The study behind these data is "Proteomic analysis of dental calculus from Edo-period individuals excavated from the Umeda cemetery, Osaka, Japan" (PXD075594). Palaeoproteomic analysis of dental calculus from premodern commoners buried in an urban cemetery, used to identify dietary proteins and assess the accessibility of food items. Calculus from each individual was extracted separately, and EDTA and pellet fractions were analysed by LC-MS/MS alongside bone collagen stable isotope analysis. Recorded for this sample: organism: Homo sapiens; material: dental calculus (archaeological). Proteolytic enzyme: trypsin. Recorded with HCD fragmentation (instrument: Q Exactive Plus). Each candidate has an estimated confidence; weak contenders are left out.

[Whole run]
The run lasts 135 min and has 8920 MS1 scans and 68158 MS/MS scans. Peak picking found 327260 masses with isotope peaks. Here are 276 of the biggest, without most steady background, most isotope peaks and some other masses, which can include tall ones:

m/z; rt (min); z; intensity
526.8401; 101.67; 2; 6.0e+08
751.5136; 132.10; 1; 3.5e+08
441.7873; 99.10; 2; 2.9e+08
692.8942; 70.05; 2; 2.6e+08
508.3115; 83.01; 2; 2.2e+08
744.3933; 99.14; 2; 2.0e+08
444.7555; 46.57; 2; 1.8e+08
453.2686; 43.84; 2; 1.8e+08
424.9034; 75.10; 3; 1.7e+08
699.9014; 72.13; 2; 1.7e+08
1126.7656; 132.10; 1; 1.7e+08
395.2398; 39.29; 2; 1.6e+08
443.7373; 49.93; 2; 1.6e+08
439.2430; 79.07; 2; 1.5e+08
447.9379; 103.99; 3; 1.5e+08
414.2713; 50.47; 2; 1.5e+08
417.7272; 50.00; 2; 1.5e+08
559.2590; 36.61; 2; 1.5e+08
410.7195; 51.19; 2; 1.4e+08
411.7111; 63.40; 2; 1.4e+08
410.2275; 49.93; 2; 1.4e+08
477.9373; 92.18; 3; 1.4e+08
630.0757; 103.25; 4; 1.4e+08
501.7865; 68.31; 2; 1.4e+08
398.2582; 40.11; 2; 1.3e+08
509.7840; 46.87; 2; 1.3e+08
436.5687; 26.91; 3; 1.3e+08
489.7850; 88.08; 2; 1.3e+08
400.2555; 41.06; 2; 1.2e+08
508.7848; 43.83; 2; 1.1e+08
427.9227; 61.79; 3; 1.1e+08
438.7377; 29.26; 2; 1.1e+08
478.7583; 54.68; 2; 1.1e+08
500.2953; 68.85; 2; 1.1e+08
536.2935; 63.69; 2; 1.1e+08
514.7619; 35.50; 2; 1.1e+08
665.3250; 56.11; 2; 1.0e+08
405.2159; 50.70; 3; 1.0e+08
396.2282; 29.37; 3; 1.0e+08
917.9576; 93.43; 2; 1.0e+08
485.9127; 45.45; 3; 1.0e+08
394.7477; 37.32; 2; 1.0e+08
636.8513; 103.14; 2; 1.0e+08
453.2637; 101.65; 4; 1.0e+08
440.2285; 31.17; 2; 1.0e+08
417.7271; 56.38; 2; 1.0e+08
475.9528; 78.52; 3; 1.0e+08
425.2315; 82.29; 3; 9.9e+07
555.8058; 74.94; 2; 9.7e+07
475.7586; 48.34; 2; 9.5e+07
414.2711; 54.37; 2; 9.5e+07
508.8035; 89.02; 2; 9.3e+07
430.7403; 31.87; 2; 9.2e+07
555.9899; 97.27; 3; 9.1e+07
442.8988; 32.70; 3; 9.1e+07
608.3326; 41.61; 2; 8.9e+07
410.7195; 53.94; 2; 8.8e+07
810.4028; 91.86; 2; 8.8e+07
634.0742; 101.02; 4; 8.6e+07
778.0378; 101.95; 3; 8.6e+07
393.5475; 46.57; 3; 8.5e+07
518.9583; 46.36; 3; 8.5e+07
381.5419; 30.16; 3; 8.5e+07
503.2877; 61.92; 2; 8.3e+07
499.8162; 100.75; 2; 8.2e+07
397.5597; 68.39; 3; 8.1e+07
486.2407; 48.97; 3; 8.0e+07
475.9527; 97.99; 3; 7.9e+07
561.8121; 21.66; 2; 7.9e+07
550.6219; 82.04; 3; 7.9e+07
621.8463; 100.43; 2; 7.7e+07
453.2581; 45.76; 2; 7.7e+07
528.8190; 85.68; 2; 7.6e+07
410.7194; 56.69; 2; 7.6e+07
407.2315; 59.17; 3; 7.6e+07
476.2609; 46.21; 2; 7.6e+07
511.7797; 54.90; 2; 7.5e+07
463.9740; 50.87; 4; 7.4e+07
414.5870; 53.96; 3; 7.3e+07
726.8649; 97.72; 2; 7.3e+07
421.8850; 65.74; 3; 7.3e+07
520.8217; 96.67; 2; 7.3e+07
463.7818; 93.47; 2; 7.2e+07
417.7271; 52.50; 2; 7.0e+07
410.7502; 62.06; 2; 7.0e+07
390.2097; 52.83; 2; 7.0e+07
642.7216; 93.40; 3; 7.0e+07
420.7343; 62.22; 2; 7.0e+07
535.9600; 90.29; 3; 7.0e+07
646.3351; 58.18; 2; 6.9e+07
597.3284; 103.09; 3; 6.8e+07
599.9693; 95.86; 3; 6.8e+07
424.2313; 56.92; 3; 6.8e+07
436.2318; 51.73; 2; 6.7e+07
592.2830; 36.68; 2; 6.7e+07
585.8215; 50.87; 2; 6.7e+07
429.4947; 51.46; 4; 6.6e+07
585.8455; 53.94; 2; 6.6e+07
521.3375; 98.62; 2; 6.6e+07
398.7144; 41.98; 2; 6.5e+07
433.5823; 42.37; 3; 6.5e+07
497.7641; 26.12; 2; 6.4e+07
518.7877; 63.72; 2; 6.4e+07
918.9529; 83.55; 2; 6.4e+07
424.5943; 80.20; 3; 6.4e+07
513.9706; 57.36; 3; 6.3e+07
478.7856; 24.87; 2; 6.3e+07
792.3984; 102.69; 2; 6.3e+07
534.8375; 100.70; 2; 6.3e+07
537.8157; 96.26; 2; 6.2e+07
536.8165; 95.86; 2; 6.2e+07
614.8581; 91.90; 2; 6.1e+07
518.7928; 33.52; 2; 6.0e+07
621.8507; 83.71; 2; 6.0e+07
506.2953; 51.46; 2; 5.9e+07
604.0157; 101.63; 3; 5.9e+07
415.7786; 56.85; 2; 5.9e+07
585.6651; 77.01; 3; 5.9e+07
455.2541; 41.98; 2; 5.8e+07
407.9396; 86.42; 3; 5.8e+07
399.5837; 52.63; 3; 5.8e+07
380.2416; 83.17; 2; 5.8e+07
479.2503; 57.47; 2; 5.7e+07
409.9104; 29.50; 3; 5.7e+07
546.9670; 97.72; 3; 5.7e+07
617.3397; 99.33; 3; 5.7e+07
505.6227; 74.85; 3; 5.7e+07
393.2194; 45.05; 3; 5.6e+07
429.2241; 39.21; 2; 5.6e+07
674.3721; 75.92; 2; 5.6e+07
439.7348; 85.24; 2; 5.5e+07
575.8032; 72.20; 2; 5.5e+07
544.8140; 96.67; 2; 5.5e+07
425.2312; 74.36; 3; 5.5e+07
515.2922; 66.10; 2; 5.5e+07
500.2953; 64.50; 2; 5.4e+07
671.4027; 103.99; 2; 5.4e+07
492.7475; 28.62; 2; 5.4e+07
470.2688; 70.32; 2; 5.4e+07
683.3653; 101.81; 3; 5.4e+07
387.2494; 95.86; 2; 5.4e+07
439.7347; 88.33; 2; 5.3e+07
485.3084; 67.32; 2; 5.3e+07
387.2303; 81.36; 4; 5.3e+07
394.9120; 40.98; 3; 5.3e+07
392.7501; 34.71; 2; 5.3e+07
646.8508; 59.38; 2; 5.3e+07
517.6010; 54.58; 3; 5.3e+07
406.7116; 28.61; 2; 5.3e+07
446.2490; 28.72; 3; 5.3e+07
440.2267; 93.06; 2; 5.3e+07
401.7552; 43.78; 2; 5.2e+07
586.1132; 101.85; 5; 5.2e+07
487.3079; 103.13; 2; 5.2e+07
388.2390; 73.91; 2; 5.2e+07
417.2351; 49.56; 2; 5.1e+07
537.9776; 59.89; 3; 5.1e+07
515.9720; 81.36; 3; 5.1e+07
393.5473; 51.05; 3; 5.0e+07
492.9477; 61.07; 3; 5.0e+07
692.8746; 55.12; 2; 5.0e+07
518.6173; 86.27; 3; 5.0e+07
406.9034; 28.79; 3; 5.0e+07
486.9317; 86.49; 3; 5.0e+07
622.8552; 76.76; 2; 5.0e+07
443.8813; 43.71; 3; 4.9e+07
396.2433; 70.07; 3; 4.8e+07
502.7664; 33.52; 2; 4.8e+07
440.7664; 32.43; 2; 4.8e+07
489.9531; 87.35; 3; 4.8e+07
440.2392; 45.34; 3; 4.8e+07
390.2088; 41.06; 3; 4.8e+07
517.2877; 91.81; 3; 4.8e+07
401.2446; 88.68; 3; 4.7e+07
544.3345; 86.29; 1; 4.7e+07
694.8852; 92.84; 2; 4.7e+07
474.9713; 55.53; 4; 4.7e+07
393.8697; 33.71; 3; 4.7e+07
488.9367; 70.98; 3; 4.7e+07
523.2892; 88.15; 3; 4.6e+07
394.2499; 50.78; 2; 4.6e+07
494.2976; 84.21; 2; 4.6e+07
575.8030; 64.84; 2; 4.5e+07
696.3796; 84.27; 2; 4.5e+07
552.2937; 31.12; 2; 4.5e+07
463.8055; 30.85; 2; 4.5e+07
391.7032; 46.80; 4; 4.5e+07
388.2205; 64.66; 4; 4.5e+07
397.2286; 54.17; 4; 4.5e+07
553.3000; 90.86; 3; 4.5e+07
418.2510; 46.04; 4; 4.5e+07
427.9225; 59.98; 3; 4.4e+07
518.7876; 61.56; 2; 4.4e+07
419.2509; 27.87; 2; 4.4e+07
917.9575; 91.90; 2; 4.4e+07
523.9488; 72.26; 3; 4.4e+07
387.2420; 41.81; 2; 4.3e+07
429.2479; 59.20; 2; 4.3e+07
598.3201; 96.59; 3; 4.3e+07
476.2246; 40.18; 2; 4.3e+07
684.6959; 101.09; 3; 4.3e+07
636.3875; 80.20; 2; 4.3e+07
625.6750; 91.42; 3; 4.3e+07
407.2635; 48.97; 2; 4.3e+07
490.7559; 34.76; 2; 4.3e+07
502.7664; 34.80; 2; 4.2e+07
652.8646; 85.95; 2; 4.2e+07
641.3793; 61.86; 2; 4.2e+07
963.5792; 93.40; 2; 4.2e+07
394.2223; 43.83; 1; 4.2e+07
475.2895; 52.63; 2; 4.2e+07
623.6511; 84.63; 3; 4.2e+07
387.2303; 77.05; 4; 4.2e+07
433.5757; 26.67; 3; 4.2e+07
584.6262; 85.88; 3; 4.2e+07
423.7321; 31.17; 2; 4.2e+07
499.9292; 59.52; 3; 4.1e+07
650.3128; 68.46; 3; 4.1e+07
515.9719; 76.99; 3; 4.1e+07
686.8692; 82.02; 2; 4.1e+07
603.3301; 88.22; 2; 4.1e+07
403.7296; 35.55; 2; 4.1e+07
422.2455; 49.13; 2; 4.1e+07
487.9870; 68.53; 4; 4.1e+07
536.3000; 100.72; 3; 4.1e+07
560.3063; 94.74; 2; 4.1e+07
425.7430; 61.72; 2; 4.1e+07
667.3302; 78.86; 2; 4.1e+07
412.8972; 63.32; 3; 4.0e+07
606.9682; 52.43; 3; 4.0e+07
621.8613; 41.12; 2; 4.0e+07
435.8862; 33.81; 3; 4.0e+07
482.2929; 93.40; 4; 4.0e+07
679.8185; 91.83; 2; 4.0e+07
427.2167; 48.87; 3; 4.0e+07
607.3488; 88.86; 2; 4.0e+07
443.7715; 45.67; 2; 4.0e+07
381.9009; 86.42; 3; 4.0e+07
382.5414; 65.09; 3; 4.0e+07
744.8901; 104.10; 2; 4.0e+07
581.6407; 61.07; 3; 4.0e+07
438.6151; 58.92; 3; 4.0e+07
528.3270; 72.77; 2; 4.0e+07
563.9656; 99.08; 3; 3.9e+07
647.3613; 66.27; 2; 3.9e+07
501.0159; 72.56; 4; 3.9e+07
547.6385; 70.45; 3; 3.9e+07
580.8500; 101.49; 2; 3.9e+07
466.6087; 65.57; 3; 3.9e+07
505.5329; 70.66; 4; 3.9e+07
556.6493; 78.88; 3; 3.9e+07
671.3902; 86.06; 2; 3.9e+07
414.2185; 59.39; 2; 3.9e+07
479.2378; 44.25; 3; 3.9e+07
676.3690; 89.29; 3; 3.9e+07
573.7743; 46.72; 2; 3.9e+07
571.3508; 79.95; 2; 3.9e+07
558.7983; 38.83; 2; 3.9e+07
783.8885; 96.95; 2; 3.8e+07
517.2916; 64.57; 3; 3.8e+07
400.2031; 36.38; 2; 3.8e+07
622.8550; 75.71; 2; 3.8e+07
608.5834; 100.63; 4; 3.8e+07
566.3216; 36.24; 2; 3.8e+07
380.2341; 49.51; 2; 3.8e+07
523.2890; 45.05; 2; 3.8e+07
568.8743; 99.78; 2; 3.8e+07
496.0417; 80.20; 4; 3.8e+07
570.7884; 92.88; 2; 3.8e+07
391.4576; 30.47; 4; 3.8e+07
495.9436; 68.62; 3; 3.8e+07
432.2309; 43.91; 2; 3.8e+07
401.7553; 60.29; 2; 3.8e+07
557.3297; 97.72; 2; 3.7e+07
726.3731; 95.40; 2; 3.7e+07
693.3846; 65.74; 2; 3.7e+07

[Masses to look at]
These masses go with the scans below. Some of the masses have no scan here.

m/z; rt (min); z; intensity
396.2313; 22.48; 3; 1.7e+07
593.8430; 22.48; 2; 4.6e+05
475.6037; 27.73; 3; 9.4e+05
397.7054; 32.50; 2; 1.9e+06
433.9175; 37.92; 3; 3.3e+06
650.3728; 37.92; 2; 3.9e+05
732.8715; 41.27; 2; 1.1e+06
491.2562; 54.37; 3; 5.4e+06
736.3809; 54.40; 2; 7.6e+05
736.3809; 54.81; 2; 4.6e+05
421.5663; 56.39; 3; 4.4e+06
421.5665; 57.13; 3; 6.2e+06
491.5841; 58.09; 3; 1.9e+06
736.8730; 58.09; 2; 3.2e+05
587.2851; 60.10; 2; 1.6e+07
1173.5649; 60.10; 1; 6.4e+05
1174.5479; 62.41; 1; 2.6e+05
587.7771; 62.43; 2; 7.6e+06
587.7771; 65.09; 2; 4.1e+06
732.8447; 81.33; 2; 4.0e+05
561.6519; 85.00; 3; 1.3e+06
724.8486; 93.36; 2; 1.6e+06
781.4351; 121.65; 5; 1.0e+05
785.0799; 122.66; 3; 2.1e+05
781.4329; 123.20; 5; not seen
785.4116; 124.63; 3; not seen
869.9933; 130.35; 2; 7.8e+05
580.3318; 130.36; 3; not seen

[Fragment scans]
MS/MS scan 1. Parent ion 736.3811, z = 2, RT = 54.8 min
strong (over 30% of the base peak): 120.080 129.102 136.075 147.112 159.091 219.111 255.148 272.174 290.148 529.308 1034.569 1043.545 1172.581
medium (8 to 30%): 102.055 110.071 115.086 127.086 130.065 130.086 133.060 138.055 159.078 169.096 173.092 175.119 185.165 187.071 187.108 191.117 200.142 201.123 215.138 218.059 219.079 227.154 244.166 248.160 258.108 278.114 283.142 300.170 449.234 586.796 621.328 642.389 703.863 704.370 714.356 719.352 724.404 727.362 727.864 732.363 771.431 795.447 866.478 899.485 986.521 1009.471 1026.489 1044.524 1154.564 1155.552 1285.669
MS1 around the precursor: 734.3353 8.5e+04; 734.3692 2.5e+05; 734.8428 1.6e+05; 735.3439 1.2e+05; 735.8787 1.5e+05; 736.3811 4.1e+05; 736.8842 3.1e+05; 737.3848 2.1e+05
Peptide: WLQ(+0.98)GSQELPREK [near certain]
Peak labels: a(2) = 272.174, y(10) = 1172.581, y(1)-18 = 129.102, y(9) = 1043.545, y(4) = 529.308, y(1) = 147.112, W immonium = 159.091, y(5) = 642.389, precursor-17(2+) = 727.864, y(1)-17 = 130.086, b(2) = 300.170, y(6) = 771.431, y(10)(2+) = 586.796, y(7) = 899.485, precursor-18(2+) = 727.362, y(11) = 1285.669, E immonium = 102.055, y(8) = 986.521, y(10)-18 = 1154.564, y(10)-17 = 1155.552

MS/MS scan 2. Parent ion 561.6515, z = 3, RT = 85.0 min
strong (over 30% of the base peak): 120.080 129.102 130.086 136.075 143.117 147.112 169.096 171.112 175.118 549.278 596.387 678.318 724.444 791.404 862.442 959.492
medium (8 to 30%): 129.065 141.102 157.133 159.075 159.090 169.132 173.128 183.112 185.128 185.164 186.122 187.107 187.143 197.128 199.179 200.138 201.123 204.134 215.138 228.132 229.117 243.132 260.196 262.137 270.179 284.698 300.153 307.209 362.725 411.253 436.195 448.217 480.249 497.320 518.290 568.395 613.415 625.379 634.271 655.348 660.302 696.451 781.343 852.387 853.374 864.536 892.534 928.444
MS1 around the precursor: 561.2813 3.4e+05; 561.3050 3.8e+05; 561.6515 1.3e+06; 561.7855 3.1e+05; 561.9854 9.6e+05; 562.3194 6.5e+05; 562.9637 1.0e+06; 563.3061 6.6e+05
Peptide: VGRIGLQPALEITC(+57.02)R [near certain]
Peak labels: a(2) = 129.102, b(7) = 724.444, y(6) = 791.404, y(5) = 678.318, y(8) = 959.492, y(4) = 549.278, b(6) = 596.387, y(1) = 175.118, y(7) = 862.442, y(3) = 436.195, a(7) = 696.451, b(9) = 892.534, b(7)(2+) = 362.725, y(8)(2+) = 480.249, a(9) = 864.536, b(8)(2+) = 411.253

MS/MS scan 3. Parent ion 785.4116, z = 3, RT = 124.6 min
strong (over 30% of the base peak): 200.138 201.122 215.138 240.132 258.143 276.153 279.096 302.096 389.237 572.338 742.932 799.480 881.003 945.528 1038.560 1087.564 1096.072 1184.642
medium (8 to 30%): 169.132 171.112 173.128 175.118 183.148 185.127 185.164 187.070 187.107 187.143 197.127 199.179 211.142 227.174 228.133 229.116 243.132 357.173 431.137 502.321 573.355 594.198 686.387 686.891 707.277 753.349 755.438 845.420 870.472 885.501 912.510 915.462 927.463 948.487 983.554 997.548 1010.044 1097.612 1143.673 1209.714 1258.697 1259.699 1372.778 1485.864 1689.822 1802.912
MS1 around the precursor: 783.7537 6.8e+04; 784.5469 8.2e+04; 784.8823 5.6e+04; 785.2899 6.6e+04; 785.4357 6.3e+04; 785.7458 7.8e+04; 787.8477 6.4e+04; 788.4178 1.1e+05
Peptide: YDGEEYLLLN(+0.98)SRDVLAIIEK [near certain]
Peak labels: y(19)(2+) = 1096.072, y(2)-18 = 258.143, y(10)(2+) = 572.338, y(2) = 276.153, y(3) = 389.237, y(15)(2+) = 881.003, y(16)(2+) = 945.528, y(14)(2+) = 799.480, y(13)(2+) = 742.932, int(LN(+0.98)-28) = 201.122, y(18)(2+) = 1038.560, int(IE-28) = 215.138, int(DGE) = 302.096, b(2) = 279.096, y(19)-17(2+) = 1087.564, int(IE) = 243.132, y(4) = 502.321, int(LN(+0.98)) = 229.116, y(5) = 573.355, int(LA) = 185.127, int(DGEE) = 431.137, int(LL-28) = 199.179, int(LL) = 227.174, b(5) = 594.198, y(11) M+1 = 1259.699, y(12)(2+) M+1 = 686.891, y(12)(2+) = 686.387, y(10) = 1143.673, y(11) = 1258.697, y(17)(2+) = 1010.044, int(GE) = 187.070

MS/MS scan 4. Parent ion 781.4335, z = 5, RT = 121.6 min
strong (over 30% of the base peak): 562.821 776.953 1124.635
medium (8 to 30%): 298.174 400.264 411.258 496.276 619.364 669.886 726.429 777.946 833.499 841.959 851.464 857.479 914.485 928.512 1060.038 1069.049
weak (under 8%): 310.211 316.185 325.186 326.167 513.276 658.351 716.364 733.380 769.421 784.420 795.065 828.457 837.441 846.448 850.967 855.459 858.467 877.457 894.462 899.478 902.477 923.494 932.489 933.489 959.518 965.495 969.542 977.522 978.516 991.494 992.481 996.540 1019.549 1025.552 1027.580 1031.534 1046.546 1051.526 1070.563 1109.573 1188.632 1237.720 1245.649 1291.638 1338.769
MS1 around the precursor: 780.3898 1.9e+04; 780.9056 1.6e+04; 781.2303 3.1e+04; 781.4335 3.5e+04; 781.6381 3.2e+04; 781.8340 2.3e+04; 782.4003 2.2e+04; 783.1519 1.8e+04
Peptide: QLTLGYGLALDQISARYTDGVLTLTIPVAEEAKPRK selected as M+2 [very likely]
Peak labels: y(10) = 1124.635, y(10)(2+) = 562.821, y(14)(2+) = 776.953, y(12)(2+) = 669.886, y(13)(2+) = 726.429, y(15)(2+) = 833.499, int(TIPV) = 411.258, y(11)(2+) = 619.364, y(8) = 928.512, int(TLT-18) = 298.174, b(16)-18(2+) = 841.959, b(20)-18(2+) = 1060.038, y(3) = 400.264, b(16)(2+) M+1 = 851.464, y(7) = 857.479, b(20)(2+) = 1069.049, b(5)-17 = 496.276, y(12) = 1338.769, int(TLT) = 316.185, b(16)(2+) = 850.967, b(17)-18(2+) = 923.494, b(3)-17 = 326.167, int(IPV) = 310.211, y(9) = 1027.580, y(11) = 1237.720, b(7) = 733.380, b(8)-18 = 828.457, b(21)-18(2+) = 1109.573, b(6)-18 = 658.351, b(3)-18 = 325.186, b(19)-18(2+) = 1031.534, b(7)-17 = 716.364, b(17)(2+) = 932.489

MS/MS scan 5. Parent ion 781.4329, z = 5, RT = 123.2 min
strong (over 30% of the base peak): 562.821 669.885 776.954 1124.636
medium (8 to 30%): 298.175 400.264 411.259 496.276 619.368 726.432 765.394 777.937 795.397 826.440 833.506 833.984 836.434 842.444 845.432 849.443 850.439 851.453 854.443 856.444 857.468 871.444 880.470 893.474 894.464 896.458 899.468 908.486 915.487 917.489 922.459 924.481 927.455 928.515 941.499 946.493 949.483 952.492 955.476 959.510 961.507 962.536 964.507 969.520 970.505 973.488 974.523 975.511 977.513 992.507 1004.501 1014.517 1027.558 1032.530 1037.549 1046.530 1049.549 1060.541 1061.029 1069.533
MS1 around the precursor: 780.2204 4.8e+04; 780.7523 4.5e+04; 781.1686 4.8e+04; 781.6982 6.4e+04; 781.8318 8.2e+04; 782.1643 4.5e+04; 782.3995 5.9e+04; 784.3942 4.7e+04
Peptide: Q(+0.98)LTLGYGLALDQISARYTDGVLTLTIPVAEEAKPRK selected as M+1 [toss-up]; alternatively QLTLGYGLALDQ(+0.98)ISARYTDGVLTLTIPVAEEAKPRK selected as M+1 [long shot]; alternatively QLTLGYGLALDQISARYTDGVLTLTIPVAEEAKPRK selected as M+2 [long shot]
Either deamidation, or the instrument picked a heavier isotope.
Peak labels, assuming the first: y(10) = 1124.636, y(10)(2+) = 562.821, y(14)(2+) = 776.954, y(12)(2+) = 669.885, y(8) = 928.515, b(16)-18(2+) = 842.444, int(TIPV) = 411.259, y(13)(2+) = 726.432, b(20)-18(2+) = 1060.541, b(16)(2+) = 851.453, y(15)(2+) = 833.506, b(20)-17(2+) = 1061.029, b(20)(2+) = 1069.533, b(17)-17(2+) = 924.481, y(11)(2+) = 619.368, y(7) = 857.468, y(3) = 400.264, b(5)-18 = 496.276

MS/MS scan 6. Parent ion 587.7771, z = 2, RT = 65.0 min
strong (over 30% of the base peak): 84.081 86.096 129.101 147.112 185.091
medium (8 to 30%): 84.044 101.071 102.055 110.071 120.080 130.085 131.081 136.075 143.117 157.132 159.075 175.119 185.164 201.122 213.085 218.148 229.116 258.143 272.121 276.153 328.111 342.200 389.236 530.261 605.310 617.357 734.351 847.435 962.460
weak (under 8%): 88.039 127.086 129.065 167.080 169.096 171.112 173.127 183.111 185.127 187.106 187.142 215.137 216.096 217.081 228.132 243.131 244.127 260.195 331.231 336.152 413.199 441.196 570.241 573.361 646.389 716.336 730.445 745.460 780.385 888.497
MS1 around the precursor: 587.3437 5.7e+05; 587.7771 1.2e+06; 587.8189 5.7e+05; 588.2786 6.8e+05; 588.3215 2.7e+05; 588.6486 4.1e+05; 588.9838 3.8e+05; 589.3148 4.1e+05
Peptide: DPN(+0.98)LESELEK [near certain]
Peak labels: L/I immonium = 86.096, y(1)-18 = 129.101, y(1) = 147.112, a(2) = 185.091, K-17 immonium = 84.081, y(1)-17 = 130.085, y(6) = 734.351, y(8) = 962.460, int(N(+0.98)L-28) = 201.122, y(9)(2+) = 530.261, b(2) = 213.085, y(5) = 605.310, int(N(+0.98)L) = 229.116, E-18 immonium = 84.044, E immonium = 102.055, y(7) = 847.435, b(3) = 328.111, y(3) = 389.236, y(2)-18 = 258.143, y(2) = 276.153, int(ES) = 217.081, b(4) = 441.196, y(6)-18 = 716.336, int(LE) = 243.131, int(LE-28) = 215.137, a(4) = 413.199, b(5) = 570.241, a(1) = 88.039

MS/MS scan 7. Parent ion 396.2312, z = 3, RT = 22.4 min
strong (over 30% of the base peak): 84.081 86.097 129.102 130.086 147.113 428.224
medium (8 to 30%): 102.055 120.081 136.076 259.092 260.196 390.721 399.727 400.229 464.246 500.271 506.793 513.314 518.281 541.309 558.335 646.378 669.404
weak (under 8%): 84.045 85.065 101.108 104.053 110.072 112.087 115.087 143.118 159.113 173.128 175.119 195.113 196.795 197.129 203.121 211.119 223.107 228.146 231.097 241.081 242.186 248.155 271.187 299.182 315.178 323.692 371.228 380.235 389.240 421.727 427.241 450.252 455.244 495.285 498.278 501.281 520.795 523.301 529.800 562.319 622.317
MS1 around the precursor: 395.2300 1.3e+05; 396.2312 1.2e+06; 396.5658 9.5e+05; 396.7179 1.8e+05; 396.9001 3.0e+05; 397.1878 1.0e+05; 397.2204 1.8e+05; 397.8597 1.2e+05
Peptide: ARAELKEQ(+0.98)LK [near certain]
Peak labels: y(1)-18 = 129.102, K-17 immonium = 84.081, L/I immonium = 86.097, b(4) = 428.224, y(1) = 147.113, y(1)-17 = 130.086, b(5) = 541.309, y(2) = 260.196, a(4) = 400.229, y(4) = 518.281, b(7)-18(2+) = 390.721, E immonium = 102.055, a(5) = 513.314, y(4)-18 = 500.271, b(8)(2+) = 464.246, b(7)(2+) = 399.727, b(6) = 669.404, y(5) = 646.378, int(EQ(+0.98)) = 259.092, b(2)-17 = 211.119, E-18 immonium = 84.045, y(6)(2+) = 380.235, y(6)-18(2+) = 371.228, b(2) = 228.146, y(2)-18 = 242.186, y(5)-17(2+) = 315.178, b(3) = 299.182, y(5)(2+) = 323.692, K immonium = 101.108, b(9)(2+) = 520.795, int(EQ(+0.98)-18) = 241.081, b(8)-18(2+) = 455.244, a(3) = 271.187, y(3) = 389.240, b(5)-18 = 523.301, R-17 immonium = 112.087, int(EQ(+0.98)-28) = 231.097

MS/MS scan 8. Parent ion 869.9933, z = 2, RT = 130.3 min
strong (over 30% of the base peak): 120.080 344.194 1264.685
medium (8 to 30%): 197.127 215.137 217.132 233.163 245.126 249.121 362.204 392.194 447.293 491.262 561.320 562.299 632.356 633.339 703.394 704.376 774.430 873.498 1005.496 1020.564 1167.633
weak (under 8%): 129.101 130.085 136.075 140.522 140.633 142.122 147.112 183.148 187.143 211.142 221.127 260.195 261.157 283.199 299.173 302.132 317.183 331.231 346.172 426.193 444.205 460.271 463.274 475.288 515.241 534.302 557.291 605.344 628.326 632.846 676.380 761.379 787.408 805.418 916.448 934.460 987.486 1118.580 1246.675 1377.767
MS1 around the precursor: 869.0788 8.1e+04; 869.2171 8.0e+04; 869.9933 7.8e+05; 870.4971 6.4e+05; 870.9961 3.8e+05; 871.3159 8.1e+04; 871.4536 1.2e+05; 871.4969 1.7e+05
Peptide: LTFLPFFVAAATEALK [near certain]
Peak labels: b(3)-18 = 344.194, F immonium = 120.080, y(12) = 1264.685, y(8) = 774.430, b(2)-18 = 197.127, b(3) = 362.204, int(PFF) = 392.194, y(10) = 1020.564, int(PF) = 245.126, y(9) = 873.498, y(7) = 703.394, int(PFFVAA) = 633.339, int(PF-28) = 217.132, b(2) = 215.137, int(FL-28) = 233.163, y(6) = 632.356, int(PFFVA) = 562.299, int(PFFV) = 491.262, y(5) = 561.320, a(4) = 447.293, y(11) = 1167.633, int(TF) = 249.121, a(2) = 187.143, y(12)(2+) = 632.846, int(FL) = 261.157, y(1)-18 = 129.101, y(3) = 331.231, y(4) = 460.271, y(1) = 147.112, b(4) = 475.288, y(12)-18 = 1246.675, y(13) = 1377.767, y(2) = 260.195, int(TF-28) = 221.127, int(LP) = 211.142, int(ATE) = 302.132, int(LP-28) = 183.148, y(1)-17 = 130.085

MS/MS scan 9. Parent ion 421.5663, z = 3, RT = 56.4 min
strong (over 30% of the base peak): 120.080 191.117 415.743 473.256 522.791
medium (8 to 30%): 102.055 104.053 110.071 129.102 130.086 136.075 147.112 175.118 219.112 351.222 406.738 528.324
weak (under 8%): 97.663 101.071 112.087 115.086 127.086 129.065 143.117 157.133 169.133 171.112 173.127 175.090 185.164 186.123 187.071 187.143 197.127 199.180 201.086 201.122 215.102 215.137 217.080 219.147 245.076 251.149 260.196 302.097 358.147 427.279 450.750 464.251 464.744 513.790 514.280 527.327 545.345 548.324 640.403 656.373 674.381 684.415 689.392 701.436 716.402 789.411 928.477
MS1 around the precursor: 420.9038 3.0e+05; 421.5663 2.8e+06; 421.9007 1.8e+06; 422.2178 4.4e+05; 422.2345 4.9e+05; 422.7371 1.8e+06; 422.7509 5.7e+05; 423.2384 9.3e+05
Peptide: AFVDEGVTLRR [near certain]
Peak labels: F immonium = 120.080, a(2) = 191.117, y(7)(2+) = 415.743, y(8)(2+) = 473.256, y(9)(2+) = 522.791, y(6)(2+) = 351.222, y(1) = 175.118, b(2) = 219.112, E immonium = 102.055, y(4)-17 = 528.324, y(7)-18(2+) = 406.738, y(6)-17 = 684.415, y(8)-17(2+) = 464.744, R-17 immonium = 112.087, y(4) = 545.345, int(DE-28) = 217.080, int(DEG) = 302.097, y(9)-17(2+) = 514.280, int(DE) = 245.076, y(8)-17 = 928.477, y(9)-18(2+) = 513.790, int(TL-28) = 187.143, y(8)-18(2+) = 464.251, int(TL-18) = 197.127, int(VT) = 201.122, int(EG) = 187.071, y(6) = 701.436, int(VD) = 215.102, int(VT-28) = 173.127, int(TL) = 215.137, y(3)-17 = 427.279

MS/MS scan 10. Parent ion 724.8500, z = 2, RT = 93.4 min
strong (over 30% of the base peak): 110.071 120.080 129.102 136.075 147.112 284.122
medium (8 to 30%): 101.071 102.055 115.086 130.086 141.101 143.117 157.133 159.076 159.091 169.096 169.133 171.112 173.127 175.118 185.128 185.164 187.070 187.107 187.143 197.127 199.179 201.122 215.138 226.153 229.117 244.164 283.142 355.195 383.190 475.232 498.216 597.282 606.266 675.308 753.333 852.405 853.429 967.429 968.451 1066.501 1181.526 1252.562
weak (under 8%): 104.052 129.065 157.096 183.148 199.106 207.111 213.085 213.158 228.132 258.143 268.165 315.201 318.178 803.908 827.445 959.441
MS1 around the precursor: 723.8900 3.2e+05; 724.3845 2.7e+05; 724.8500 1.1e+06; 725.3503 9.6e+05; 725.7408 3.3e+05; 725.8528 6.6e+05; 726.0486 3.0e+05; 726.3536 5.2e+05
Peptide: VPADVDVFMC(+57.02)APK [near certain]
Peak labels: F immonium = 120.080, y(1)-18 = 129.102, y(1) = 147.112, int(PAD) = 284.122, y(2) = 244.164, y(8) = 967.429, int(PA) = 169.096, b(2) = 197.127, y(1)-17 = 130.086, b(4) = 383.190, int(PA-28) = 141.101, y(6) = 753.333, a(2) = 169.133, y(11) = 1252.562, y(10) = 1181.526, y(12)(2+) = 675.308, y(7) = 852.405, y(9) = 1066.501, int(PADVD) = 498.216, a(4) = 355.195, y(5) = 606.266, y(4) = 475.232, int(AD-28) = 159.076, y(2)-18 = 226.153, int(AD) = 187.070, b(6) = 597.282, y(3) = 315.201, M immonium = 104.052, b(3) = 268.165

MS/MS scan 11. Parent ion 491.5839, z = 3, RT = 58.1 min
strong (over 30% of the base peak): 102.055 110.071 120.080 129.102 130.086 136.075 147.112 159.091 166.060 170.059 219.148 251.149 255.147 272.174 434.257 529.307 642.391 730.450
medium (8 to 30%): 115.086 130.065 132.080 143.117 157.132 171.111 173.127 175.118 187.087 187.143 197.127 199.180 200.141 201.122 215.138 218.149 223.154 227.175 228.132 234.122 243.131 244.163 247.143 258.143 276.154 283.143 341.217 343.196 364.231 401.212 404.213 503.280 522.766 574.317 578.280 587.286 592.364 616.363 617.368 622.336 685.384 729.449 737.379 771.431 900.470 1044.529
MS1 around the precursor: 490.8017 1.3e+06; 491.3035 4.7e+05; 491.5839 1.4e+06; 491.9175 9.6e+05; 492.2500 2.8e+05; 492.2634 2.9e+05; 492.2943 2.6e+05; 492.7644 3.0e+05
Compared with scan 1, the neutral mass is about 0.98 Da heavier. Recurring here: that scan's y(1), y(4), y(5) and y(6). Shifted by that mass, divided by the ion's charge: that scan's y(7) to 900.470, y(9) to 1044.529, y(10)(2+) to 587.286.
Peptide: WLQ(+0.98)GSQ(+0.98)ELPREK [near certain]
Peak labels: y(1)-18 = 129.102, y(4) = 529.307, y(1) = 147.112, W immonium = 159.091, y(1)-17 = 130.086, E immonium = 102.055, a(2) = 272.174, y(5) = 642.391, y(6) = 771.431, y(10)-18(2+) = 578.280, y(9) = 1044.529, y(9)(2+) = 522.766, y(10)(2+) = 587.286, y(2)-18 = 258.143, a(3) = 401.212, y(7) = 900.470, y(2) = 276.154

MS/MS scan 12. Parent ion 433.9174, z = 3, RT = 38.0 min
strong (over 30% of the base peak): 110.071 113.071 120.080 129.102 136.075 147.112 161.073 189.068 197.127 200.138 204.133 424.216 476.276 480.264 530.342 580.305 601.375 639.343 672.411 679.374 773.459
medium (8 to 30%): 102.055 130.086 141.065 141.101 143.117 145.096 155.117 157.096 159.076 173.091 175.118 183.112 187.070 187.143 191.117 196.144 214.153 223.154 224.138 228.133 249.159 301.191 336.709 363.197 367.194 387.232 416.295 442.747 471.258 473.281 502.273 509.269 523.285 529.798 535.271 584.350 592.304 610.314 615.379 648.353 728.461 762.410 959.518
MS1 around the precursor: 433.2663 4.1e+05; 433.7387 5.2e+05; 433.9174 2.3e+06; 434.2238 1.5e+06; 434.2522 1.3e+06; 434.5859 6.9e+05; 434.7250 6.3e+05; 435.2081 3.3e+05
Peptide: QLVGETAANIRK [near certain]
Peak labels: y(3)-17(2+) = 200.138, y(1)-18 = 129.102, y(5) = 601.375, y(9)(2+) = 480.264, y(4) = 530.342, y(1) = 147.112, y(6) = 672.411, y(7) = 773.459, y(7)(2+) = 387.232, y(1)-17 = 130.086, b(5)-18 = 509.269, a(2) = 214.153, E immonium = 102.055, b(6)-18 = 610.314, y(10)(2+) = 529.798, b(2)-18 = 224.138, y(5)(2+) = 301.191, y(6)(2+) = 336.709, y(9)-18(2+) = 471.258, y(9) = 959.518, y(3) = 416.295, y(8)-18(2+) = 442.747, y(5)-17 = 584.350
Another precursor seems to contribute: GMVGVGYGK, charge 2, m/z 434.22; its peaks: b(2) = 189.068, y(2) = 204.133, y(3) = 367.194, y(4) = 424.216, y(5) = 523.285, y(6) = 580.305, y(7) = 679.374

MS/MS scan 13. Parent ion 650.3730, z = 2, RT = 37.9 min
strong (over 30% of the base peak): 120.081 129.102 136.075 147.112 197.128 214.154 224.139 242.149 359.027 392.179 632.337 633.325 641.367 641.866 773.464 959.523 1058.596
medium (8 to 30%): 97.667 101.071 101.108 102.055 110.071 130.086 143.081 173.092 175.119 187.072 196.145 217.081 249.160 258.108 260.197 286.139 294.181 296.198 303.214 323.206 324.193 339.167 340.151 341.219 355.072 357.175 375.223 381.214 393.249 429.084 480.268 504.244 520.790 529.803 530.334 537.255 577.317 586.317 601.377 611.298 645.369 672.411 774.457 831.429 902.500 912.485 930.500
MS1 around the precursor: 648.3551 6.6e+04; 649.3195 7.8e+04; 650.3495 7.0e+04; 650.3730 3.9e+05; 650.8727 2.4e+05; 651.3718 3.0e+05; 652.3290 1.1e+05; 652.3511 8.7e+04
The same neutral mass as scan 12, in a different charge state and at about the same time. Recurring here: that scan's y(1), y(4), y(5), y(6), y(7), y(9), y(9)(2+) and y(10)(2+).
Peptide: QLVGETAANIRK [near certain]
Peak labels: y(9) = 959.523, y(1)-18 = 129.102, y(10) = 1058.596, a(2) = 214.154, y(1) = 147.112, precursor-17(2+) = 641.866, y(7) = 773.464, precursor-18(2+) = 641.367, b(2) = 242.149, b(2)-18 = 224.139, y(1)-17 = 130.086, y(6) = 672.411, b(3) = 341.219, b(11)(2+) = 577.317, b(3)-17 = 324.193, a(1) = 101.071, y(8) = 902.500, y(10)(2+) = 529.803, y(5) = 601.377, b(4)-17 = 381.214, y(9)(2+) = 480.268, E immonium = 102.055, int(TA) = 173.092, int(GE) = 187.072, int(VGE) = 286.139, b(3)-18 = 323.206, y(2) = 303.214, int(AA) = 143.081, K immonium = 101.108, b(6)-17 = 611.298, y(4) = 530.334, y(10)-18(2+) = 520.790

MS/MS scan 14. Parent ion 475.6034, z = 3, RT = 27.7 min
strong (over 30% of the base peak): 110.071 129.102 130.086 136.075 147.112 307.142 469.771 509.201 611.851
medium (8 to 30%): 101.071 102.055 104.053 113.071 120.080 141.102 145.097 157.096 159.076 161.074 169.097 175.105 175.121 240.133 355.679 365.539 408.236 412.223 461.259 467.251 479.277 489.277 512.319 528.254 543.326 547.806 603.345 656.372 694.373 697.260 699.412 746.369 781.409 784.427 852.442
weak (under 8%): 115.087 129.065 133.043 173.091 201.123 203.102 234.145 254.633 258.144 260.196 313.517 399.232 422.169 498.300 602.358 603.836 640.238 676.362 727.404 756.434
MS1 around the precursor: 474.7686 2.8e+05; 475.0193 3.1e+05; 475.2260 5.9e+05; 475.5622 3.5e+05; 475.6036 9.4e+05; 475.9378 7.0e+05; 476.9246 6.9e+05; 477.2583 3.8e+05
Peptide: TTHVRDLIGERK [very likely]
Peak labels: y(1)-18 = 129.102, y(1) = 147.112, y(1)-17 = 130.086, y(10)(2+) = 611.851, H immonium = 110.071, y(10)(3+) = 408.236, y(4) = 489.277, y(9)(2+) = 543.326, a(2) = 175.105, y(10)-17(2+) = 603.345, E immonium = 102.055, b(7)(2+) = 412.223, b(6)(2+) = 355.679, y(5) = 602.358, int(RDLI) = 498.300, b(2) = 203.102

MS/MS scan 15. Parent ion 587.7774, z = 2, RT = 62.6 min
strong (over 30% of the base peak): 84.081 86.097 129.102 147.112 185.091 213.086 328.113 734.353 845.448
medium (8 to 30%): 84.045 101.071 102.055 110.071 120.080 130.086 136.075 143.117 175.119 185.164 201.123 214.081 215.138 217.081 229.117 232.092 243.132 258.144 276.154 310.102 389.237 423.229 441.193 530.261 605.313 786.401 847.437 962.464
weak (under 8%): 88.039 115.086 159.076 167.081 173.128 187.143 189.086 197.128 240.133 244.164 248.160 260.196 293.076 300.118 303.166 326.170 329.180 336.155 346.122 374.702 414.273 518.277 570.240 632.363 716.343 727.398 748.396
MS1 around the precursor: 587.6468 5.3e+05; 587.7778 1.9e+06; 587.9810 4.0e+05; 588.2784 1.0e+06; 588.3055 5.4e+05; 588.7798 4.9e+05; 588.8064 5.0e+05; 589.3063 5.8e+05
The same precursor as scan 6, but 2 min earlier. Recurring here: scan 6's y(1), y(2), y(3), y(5), y(6), y(7), y(8) and y(9)(2+).
Peptide: DPN(+0.98)LESELEK [near certain]
Peak labels: L/I immonium = 86.097, y(1)-18 = 129.102, b(3) = 328.113, a(2) = 185.091, y(1) = 147.112, b(2) = 213.086, K-17 immonium = 84.081, y(6) = 734.353, y(8) = 962.464, y(5) = 605.313, E immonium = 102.055, y(7) = 847.437, int(N(+0.98)L-28) = 201.123, y(1)-17 = 130.086, int(ES) = 217.081, E-18 immonium = 84.045, y(3) = 389.237, y(2)-18 = 258.144, y(9)(2+) = 530.261, y(2) = 276.154, b(3)-18 = 310.102, int(N(+0.98)L) = 229.117, int(LE-28) = 215.138, b(4) = 441.193, int(LE) = 243.132, y(6)-18 = 716.343, a(1) = 88.039, int(ES-28) = 189.086, b(5) = 570.240, int(ESE) = 346.122, int(PN(+0.98)L) = 326.170, a(3) = 300.118, y(4) = 518.277

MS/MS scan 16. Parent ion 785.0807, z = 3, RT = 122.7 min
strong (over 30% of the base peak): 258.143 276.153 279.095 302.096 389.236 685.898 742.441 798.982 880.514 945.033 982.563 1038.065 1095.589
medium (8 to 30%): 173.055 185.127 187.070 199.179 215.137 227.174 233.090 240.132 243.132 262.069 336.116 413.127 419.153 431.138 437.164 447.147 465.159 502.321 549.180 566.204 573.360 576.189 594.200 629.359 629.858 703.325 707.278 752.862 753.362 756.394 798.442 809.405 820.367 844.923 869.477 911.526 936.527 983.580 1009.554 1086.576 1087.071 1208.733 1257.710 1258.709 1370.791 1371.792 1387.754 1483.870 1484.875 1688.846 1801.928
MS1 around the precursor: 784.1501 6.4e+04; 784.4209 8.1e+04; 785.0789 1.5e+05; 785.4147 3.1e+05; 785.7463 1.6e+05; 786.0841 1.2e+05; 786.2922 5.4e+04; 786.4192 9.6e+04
Against scan 3, the neutral mass is about 0.99 Da lighter. Recurring here: that scan's b(2), b(5), y(2), y(3), y(4) and y(5). Moved by the same mass, divided by the ion's charge: that scan's y(11) to 1257.710, y(12)(2+) to 685.898, y(13)(2+) to 742.441, y(14)(2+) to 798.982, y(15)(2+) to 880.514.
Peptide: YDGEEYLLLNSRDVLAIIEK [near certain]
Peak labels: y(2)-18 = 258.143, y(3) = 389.236, y(2) = 276.153, y(15)(2+) = 880.514, y(14)(2+) = 798.982, y(13)(2+) = 742.441, y(16)(2+) = 945.033, int(DGE) = 302.096, y(12)(2+) = 685.898, y(18)(2+) = 1038.065, b(2) = 279.095, b(5) = 594.200, y(12) M+1 = 1371.792, int(DGEE) = 431.138, y(4) = 502.321, y(19)-17(2+) = 1087.071, y(5) = 573.360, y(11)(2+) M+1 = 629.858, y(11)(2+) = 629.359, y(17)(2+) = 1009.554, y(12) = 1370.791, y(11) = 1257.710, b(4) = 465.159, y(13) M+1 = 1484.875, b(5)-18 = 576.189, int(IE) = 243.132, b(4)-18 = 447.147, int(GE) = 187.070, y(19)-18(2+) = 1086.576, int(IE-28) = 215.137, int(LL-28) = 199.179, a(4) = 437.164, b(3) = 336.116, y(13) = 1483.870, int(LL) = 227.174, int(DG) = 173.055, a(5) = 566.204, y(16)-17(2+) = 936.527, int(LA) = 185.127

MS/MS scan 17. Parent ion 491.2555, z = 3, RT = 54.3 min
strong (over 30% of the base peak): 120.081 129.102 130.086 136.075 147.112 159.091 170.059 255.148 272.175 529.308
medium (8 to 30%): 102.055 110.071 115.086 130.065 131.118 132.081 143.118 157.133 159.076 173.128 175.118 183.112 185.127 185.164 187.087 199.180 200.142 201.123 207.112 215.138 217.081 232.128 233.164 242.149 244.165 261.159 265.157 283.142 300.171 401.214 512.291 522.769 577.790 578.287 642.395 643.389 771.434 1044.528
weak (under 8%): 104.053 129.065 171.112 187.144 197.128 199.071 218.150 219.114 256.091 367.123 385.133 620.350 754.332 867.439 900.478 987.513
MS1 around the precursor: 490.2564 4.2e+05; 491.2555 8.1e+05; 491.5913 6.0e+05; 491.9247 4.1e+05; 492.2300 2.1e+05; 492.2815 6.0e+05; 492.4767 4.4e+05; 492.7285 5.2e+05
Same neutral mass as scan 1, at another charge. A modification may sit on another residue here, which would move the fragments between the two sites. Shared peaks include that scan's b(2), y(1), y(4), y(5) and y(6).
Peptide: WLQGSQ(+0.98)ELPREK [near certain]
Peak labels: y(1)-18 = 129.102, y(4) = 529.308, W immonium = 159.091, y(1) = 147.112, a(2) = 272.175, y(1)-17 = 130.086, y(10)-17(2+) = 578.287, y(9) = 1044.528, E immonium = 102.055, y(10)-18(2+) = 577.790, y(5) = 642.395, y(6) = 771.434, b(2) = 300.171, y(9)(2+) = 522.769, y(4)(2+) = 265.157, y(7) = 900.478, y(8) = 987.513

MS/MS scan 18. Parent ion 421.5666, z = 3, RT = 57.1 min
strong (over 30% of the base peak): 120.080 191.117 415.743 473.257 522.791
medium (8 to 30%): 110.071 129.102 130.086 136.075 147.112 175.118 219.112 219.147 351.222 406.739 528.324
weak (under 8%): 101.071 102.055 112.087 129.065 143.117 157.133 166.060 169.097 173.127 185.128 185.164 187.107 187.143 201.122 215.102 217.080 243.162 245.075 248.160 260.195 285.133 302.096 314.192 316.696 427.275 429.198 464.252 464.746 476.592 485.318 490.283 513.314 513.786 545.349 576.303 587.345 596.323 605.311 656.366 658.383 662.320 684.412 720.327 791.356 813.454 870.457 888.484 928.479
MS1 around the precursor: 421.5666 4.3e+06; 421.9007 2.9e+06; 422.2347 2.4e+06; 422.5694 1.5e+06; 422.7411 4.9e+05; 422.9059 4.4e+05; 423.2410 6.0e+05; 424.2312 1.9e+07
The same precursor as scan 9. The peaks in common include scan 9's b(2), y(1), y(4), y(6)(2+), y(7)(2+), y(8)(2+) and y(9)(2+).
Peptide: AFVDEGVTLRR [near certain]
Peak labels: F immonium = 120.080, y(9)(2+) = 522.791, a(2) = 191.117, y(7)(2+) = 415.743, y(8)(2+) = 473.257, y(6)(2+) = 351.222, b(2) = 219.112, y(1) = 175.118, y(4)-17 = 528.324, y(7)-18(2+) = 406.739, y(10)(2+) = 596.323, y(6)-17 = 684.412, R-17 immonium = 112.087, int(VD) = 215.102, y(8)-17 = 928.479, int(DE) = 245.075, int(VD-28) = 187.107, E immonium = 102.055, y(4) = 545.349, y(7)-17 = 813.454, int(DE-28) = 217.080, int(DEG) = 302.096, y(8)-17(2+) = 464.746, int(VT) = 201.122, y(9)-18(2+) = 513.786, y(2)-17 = 314.192, y(3)-17 = 427.275, y(8)-18(2+) = 464.252, int(VT-28) = 173.127

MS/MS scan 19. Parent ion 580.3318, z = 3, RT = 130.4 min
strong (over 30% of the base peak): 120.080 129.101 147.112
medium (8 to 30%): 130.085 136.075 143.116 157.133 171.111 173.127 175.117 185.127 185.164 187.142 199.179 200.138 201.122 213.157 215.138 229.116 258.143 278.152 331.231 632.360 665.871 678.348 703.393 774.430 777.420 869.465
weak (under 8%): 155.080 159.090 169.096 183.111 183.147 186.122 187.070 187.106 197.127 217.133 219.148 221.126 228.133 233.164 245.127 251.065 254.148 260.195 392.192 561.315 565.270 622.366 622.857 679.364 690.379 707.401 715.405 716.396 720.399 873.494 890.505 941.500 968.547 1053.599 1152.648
Same neutral mass as scan 8, at another charge and at about the same time. The peaks in common include that scan's y(1), y(2), y(3), y(5), y(6), y(7), y(8) and y(9).
Peptide: LTFLPFFVAAATEALK [near certain]
Peak labels: F immonium = 120.080, y(1)-18 = 129.101, y(1) = 147.112, y(1)-17 = 130.085, y(8) = 774.430, y(7) = 703.393, a(2) = 187.142, b(2) = 215.138, y(6) = 632.360, y(3) = 331.231, b(2)-18 = 197.127, int(PFF) = 392.192, y(9) = 873.494, y(2) = 260.195, y(5) = 561.315

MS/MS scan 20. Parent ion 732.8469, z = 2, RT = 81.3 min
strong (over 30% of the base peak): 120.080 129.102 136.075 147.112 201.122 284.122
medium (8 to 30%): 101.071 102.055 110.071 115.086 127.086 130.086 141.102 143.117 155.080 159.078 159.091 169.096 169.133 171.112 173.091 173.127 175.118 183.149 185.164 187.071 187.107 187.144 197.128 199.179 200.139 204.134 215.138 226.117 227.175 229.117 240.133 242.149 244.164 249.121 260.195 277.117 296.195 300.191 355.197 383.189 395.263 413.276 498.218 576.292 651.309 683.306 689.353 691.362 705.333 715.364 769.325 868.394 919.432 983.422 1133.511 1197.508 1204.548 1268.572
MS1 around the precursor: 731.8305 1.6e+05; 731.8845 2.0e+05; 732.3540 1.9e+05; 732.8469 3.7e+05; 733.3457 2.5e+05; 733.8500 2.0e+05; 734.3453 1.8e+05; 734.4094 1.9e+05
Against scan 10, the neutral mass is about 15.99 Da heavier. The peaks in common include that scan's b(2), b(4), y(1) and y(2). Shifted by that mass: that scan's y(6) to 769.325, y(7) to 868.394, y(8) to 983.422, y(10) to 1197.508, y(11) to 1268.572.
Peptide: VPADVDVFM(+15.99)C(+57.02)APK [near certain]
Peak labels: y(1)-18 = 129.102, F immonium = 120.080, y(1) = 147.112, int(PAD) = 284.122, y(2) = 244.164, y(1)-17 = 130.086, b(2) = 197.128, y(8) = 983.422, y(12)(2+) = 683.306, a(2) = 169.133, b(4) = 383.189, y(6) = 769.325, y(11)-64 = 1204.548, int(PADVD) = 498.218, y(12)-64(2+) = 651.309, y(11) = 1268.572, y(10)-64 = 1133.511, y(10) = 1197.508, y(7) = 868.394, y(6)-64 = 705.333, a(4) = 355.197

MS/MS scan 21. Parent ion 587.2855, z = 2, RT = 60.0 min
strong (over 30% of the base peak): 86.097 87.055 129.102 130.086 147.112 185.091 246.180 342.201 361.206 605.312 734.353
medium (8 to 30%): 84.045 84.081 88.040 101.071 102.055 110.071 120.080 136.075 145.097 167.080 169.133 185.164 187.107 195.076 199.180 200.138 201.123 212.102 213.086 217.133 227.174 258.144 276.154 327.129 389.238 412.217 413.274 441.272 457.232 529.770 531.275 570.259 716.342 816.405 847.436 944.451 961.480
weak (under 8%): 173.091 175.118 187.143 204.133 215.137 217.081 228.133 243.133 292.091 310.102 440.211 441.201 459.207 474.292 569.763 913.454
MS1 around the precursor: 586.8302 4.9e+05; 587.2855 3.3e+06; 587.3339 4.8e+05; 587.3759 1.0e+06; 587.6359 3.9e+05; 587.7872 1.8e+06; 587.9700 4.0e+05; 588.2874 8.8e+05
Compared with scan 6, this peptide measures about 0.98 Da lighter. The peaks in common include that scan's b(2), y(1), y(2), y(3), y(5), y(6) and y(7). Shifted by that mass, divided by the ion's charge: that scan's b(3) to 327.129, b(4) to 440.211, y(8) to 961.480, y(9)(2+) to 529.770.
Peptide: DPNLESELEK [near certain]
Peak labels: L/I immonium = 86.097, y(1) = 147.112, y(1)-18 = 129.102, y(6) = 734.353, a(2) = 185.091, N immonium = 87.055, y(5) = 605.312, y(1)-17 = 130.086, K-17 immonium = 84.081, y(7) = 847.436, b(3) = 327.129, b(2) = 213.086, y(8) = 961.480, y(2)-18 = 258.144, int(PN) = 212.102, y(2) = 276.154, E immonium = 102.055, y(3) = 389.238, y(6)-18 = 716.342, E-18 immonium = 84.045, y(9)(2+) = 529.770, int(NL-28) = 200.138, a(1) = 88.040, b(2)-18 = 195.076, y(8)-17 = 944.451, a(4) = 412.217, int(NL) = 228.133, int(LE) = 243.133, b(4) = 440.211, int(LE-28) = 215.137, int(ES) = 217.081, int(LESE) = 459.207, b(3)-17 = 310.102

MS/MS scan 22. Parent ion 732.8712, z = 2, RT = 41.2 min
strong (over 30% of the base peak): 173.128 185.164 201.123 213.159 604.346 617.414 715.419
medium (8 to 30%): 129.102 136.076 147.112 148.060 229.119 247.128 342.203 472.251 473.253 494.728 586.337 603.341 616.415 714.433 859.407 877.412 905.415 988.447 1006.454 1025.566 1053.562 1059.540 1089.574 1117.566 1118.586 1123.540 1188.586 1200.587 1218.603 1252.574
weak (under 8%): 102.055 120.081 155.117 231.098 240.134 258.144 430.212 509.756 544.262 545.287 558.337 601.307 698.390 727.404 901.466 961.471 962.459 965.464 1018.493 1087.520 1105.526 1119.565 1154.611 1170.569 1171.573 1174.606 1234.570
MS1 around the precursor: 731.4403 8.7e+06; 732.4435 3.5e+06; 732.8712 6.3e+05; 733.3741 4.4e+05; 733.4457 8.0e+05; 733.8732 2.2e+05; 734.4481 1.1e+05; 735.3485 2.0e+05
Peptide: IVEGTARSM(+15.99)GVTVE [near certain]
Peak labels: a(2) = 185.164, b(2) = 213.159, y(1) = 148.060, y(2) = 247.128, y(12) = 1252.574, y(12)-64 = 1188.586, b(11) = 1117.566, a(11) = 1089.574, y(8)-17 = 877.412, y(11)-64 = 1059.540, y(11) = 1123.540, b(12)-18 = 1200.587, b(12) = 1218.603, b(11)-64 = 1053.562, y(2)-18 = 229.119, b(3) = 342.203, y(9)-64 = 901.466, y(11)-18 = 1105.526, b(7) = 727.404, b(10) = 1018.493, b(12)-64 = 1154.611, b(9) = 961.471, int(GVT-18) = 240.134, y(12)-18 = 1234.570, E immonium = 102.055, int(GVT) = 258.144, b(12)-17(2+) = 601.307, y(9) = 965.464, b(10)(2+) = 509.756

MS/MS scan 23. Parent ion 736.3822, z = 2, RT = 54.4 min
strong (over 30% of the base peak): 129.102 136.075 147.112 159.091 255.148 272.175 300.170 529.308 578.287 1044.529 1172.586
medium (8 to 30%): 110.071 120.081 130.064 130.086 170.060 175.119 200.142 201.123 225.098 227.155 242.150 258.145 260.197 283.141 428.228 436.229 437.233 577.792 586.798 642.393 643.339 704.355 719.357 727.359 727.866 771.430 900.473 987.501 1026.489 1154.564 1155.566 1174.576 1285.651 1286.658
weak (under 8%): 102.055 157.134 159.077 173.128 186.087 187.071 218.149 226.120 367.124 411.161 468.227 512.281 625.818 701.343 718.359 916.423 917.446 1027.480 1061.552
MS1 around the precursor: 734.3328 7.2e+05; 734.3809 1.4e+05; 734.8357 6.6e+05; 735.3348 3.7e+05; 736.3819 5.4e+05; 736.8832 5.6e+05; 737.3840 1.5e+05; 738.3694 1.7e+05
The same precursor as scan 1 and at about the same time. A modification may sit on another residue here, which would move the fragments between the two sites. Shared peaks include scan 1's b(2), y(1), y(4), y(5), y(6), y(10) and y(10)(2+).
Peptide: WLQGSQ(+0.98)ELPREK [near certain]
Peak labels: y(9) = 1044.529, a(2) = 272.175, y(10) = 1172.586, y(4) = 529.308, y(1)-18 = 129.102, y(10)-17(2+) = 578.287, W immonium = 159.091, b(2) = 300.170, y(1) = 147.112, y(10)-17 = 1155.566, y(10)-18(2+) = 577.792, y(7) = 900.473, precursor-17(2+) = 727.866, y(5) = 642.393, y(6) = 771.430, y(1)-17 = 130.086, y(8) = 987.501, b(3) = 428.228, y(10)(2+) = 586.798, y(11)(2+) = 643.339, int(LQ) = 242.150, y(2)-18 = 258.145, int(QG) = 186.087, y(4)-17 = 512.281, E immonium = 102.055, b(4)-17 = 468.227

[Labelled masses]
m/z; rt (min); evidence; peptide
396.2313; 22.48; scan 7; ARAELKEQ(+0.98)LK
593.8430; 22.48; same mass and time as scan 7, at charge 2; ARAELKEQ(+0.98)LK
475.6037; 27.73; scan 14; TTHVRDLIGERK
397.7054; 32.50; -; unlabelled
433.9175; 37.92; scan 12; QLVGETAANIRK
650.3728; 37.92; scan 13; QLVGETAANIRK
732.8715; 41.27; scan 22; IVEGTARSM(+15.99)GVTVE
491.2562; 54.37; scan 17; WLQGSQ(+0.98)ELPREK
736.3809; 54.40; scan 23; WLQGSQ(+0.98)ELPREK
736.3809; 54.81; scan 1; WLQ(+0.98)GSQELPREK
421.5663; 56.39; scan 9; AFVDEGVTLRR
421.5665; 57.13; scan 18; AFVDEGVTLRR
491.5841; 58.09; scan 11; WLQ(+0.98)GSQ(+0.98)ELPREK
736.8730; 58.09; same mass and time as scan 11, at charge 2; WLQ(+0.98)GSQ(+0.98)ELPREK
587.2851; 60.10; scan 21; DPNLESELEK
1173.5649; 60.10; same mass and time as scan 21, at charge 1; DPNLESELEK
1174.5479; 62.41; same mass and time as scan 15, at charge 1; DPN(+0.98)LESELEK
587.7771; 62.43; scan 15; DPN(+0.98)LESELEK
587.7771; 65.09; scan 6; DPN(+0.98)LESELEK
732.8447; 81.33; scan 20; VPADVDVFM(+15.99)C(+57.02)APK
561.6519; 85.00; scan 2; VGRIGLQPALEITC(+57.02)R
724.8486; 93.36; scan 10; VPADVDVFMC(+57.02)APK
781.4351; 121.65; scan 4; QLTLGYGLALDQISARYTDGVLTLTIPVAEEAKPRK selected as M+2
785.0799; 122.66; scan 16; YDGEEYLLLNSRDVLAIIEK
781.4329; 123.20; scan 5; Q(+0.98)LTLGYGLALDQISARYTDGVLTLTIPVAEEAKPRK selected as M+1 (uncertain)
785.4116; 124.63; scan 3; YDGEEYLLLN(+0.98)SRDVLAIIEK
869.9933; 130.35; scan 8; LTFLPFFVAAATEALK
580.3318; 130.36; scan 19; LTFLPFFVAAATEALK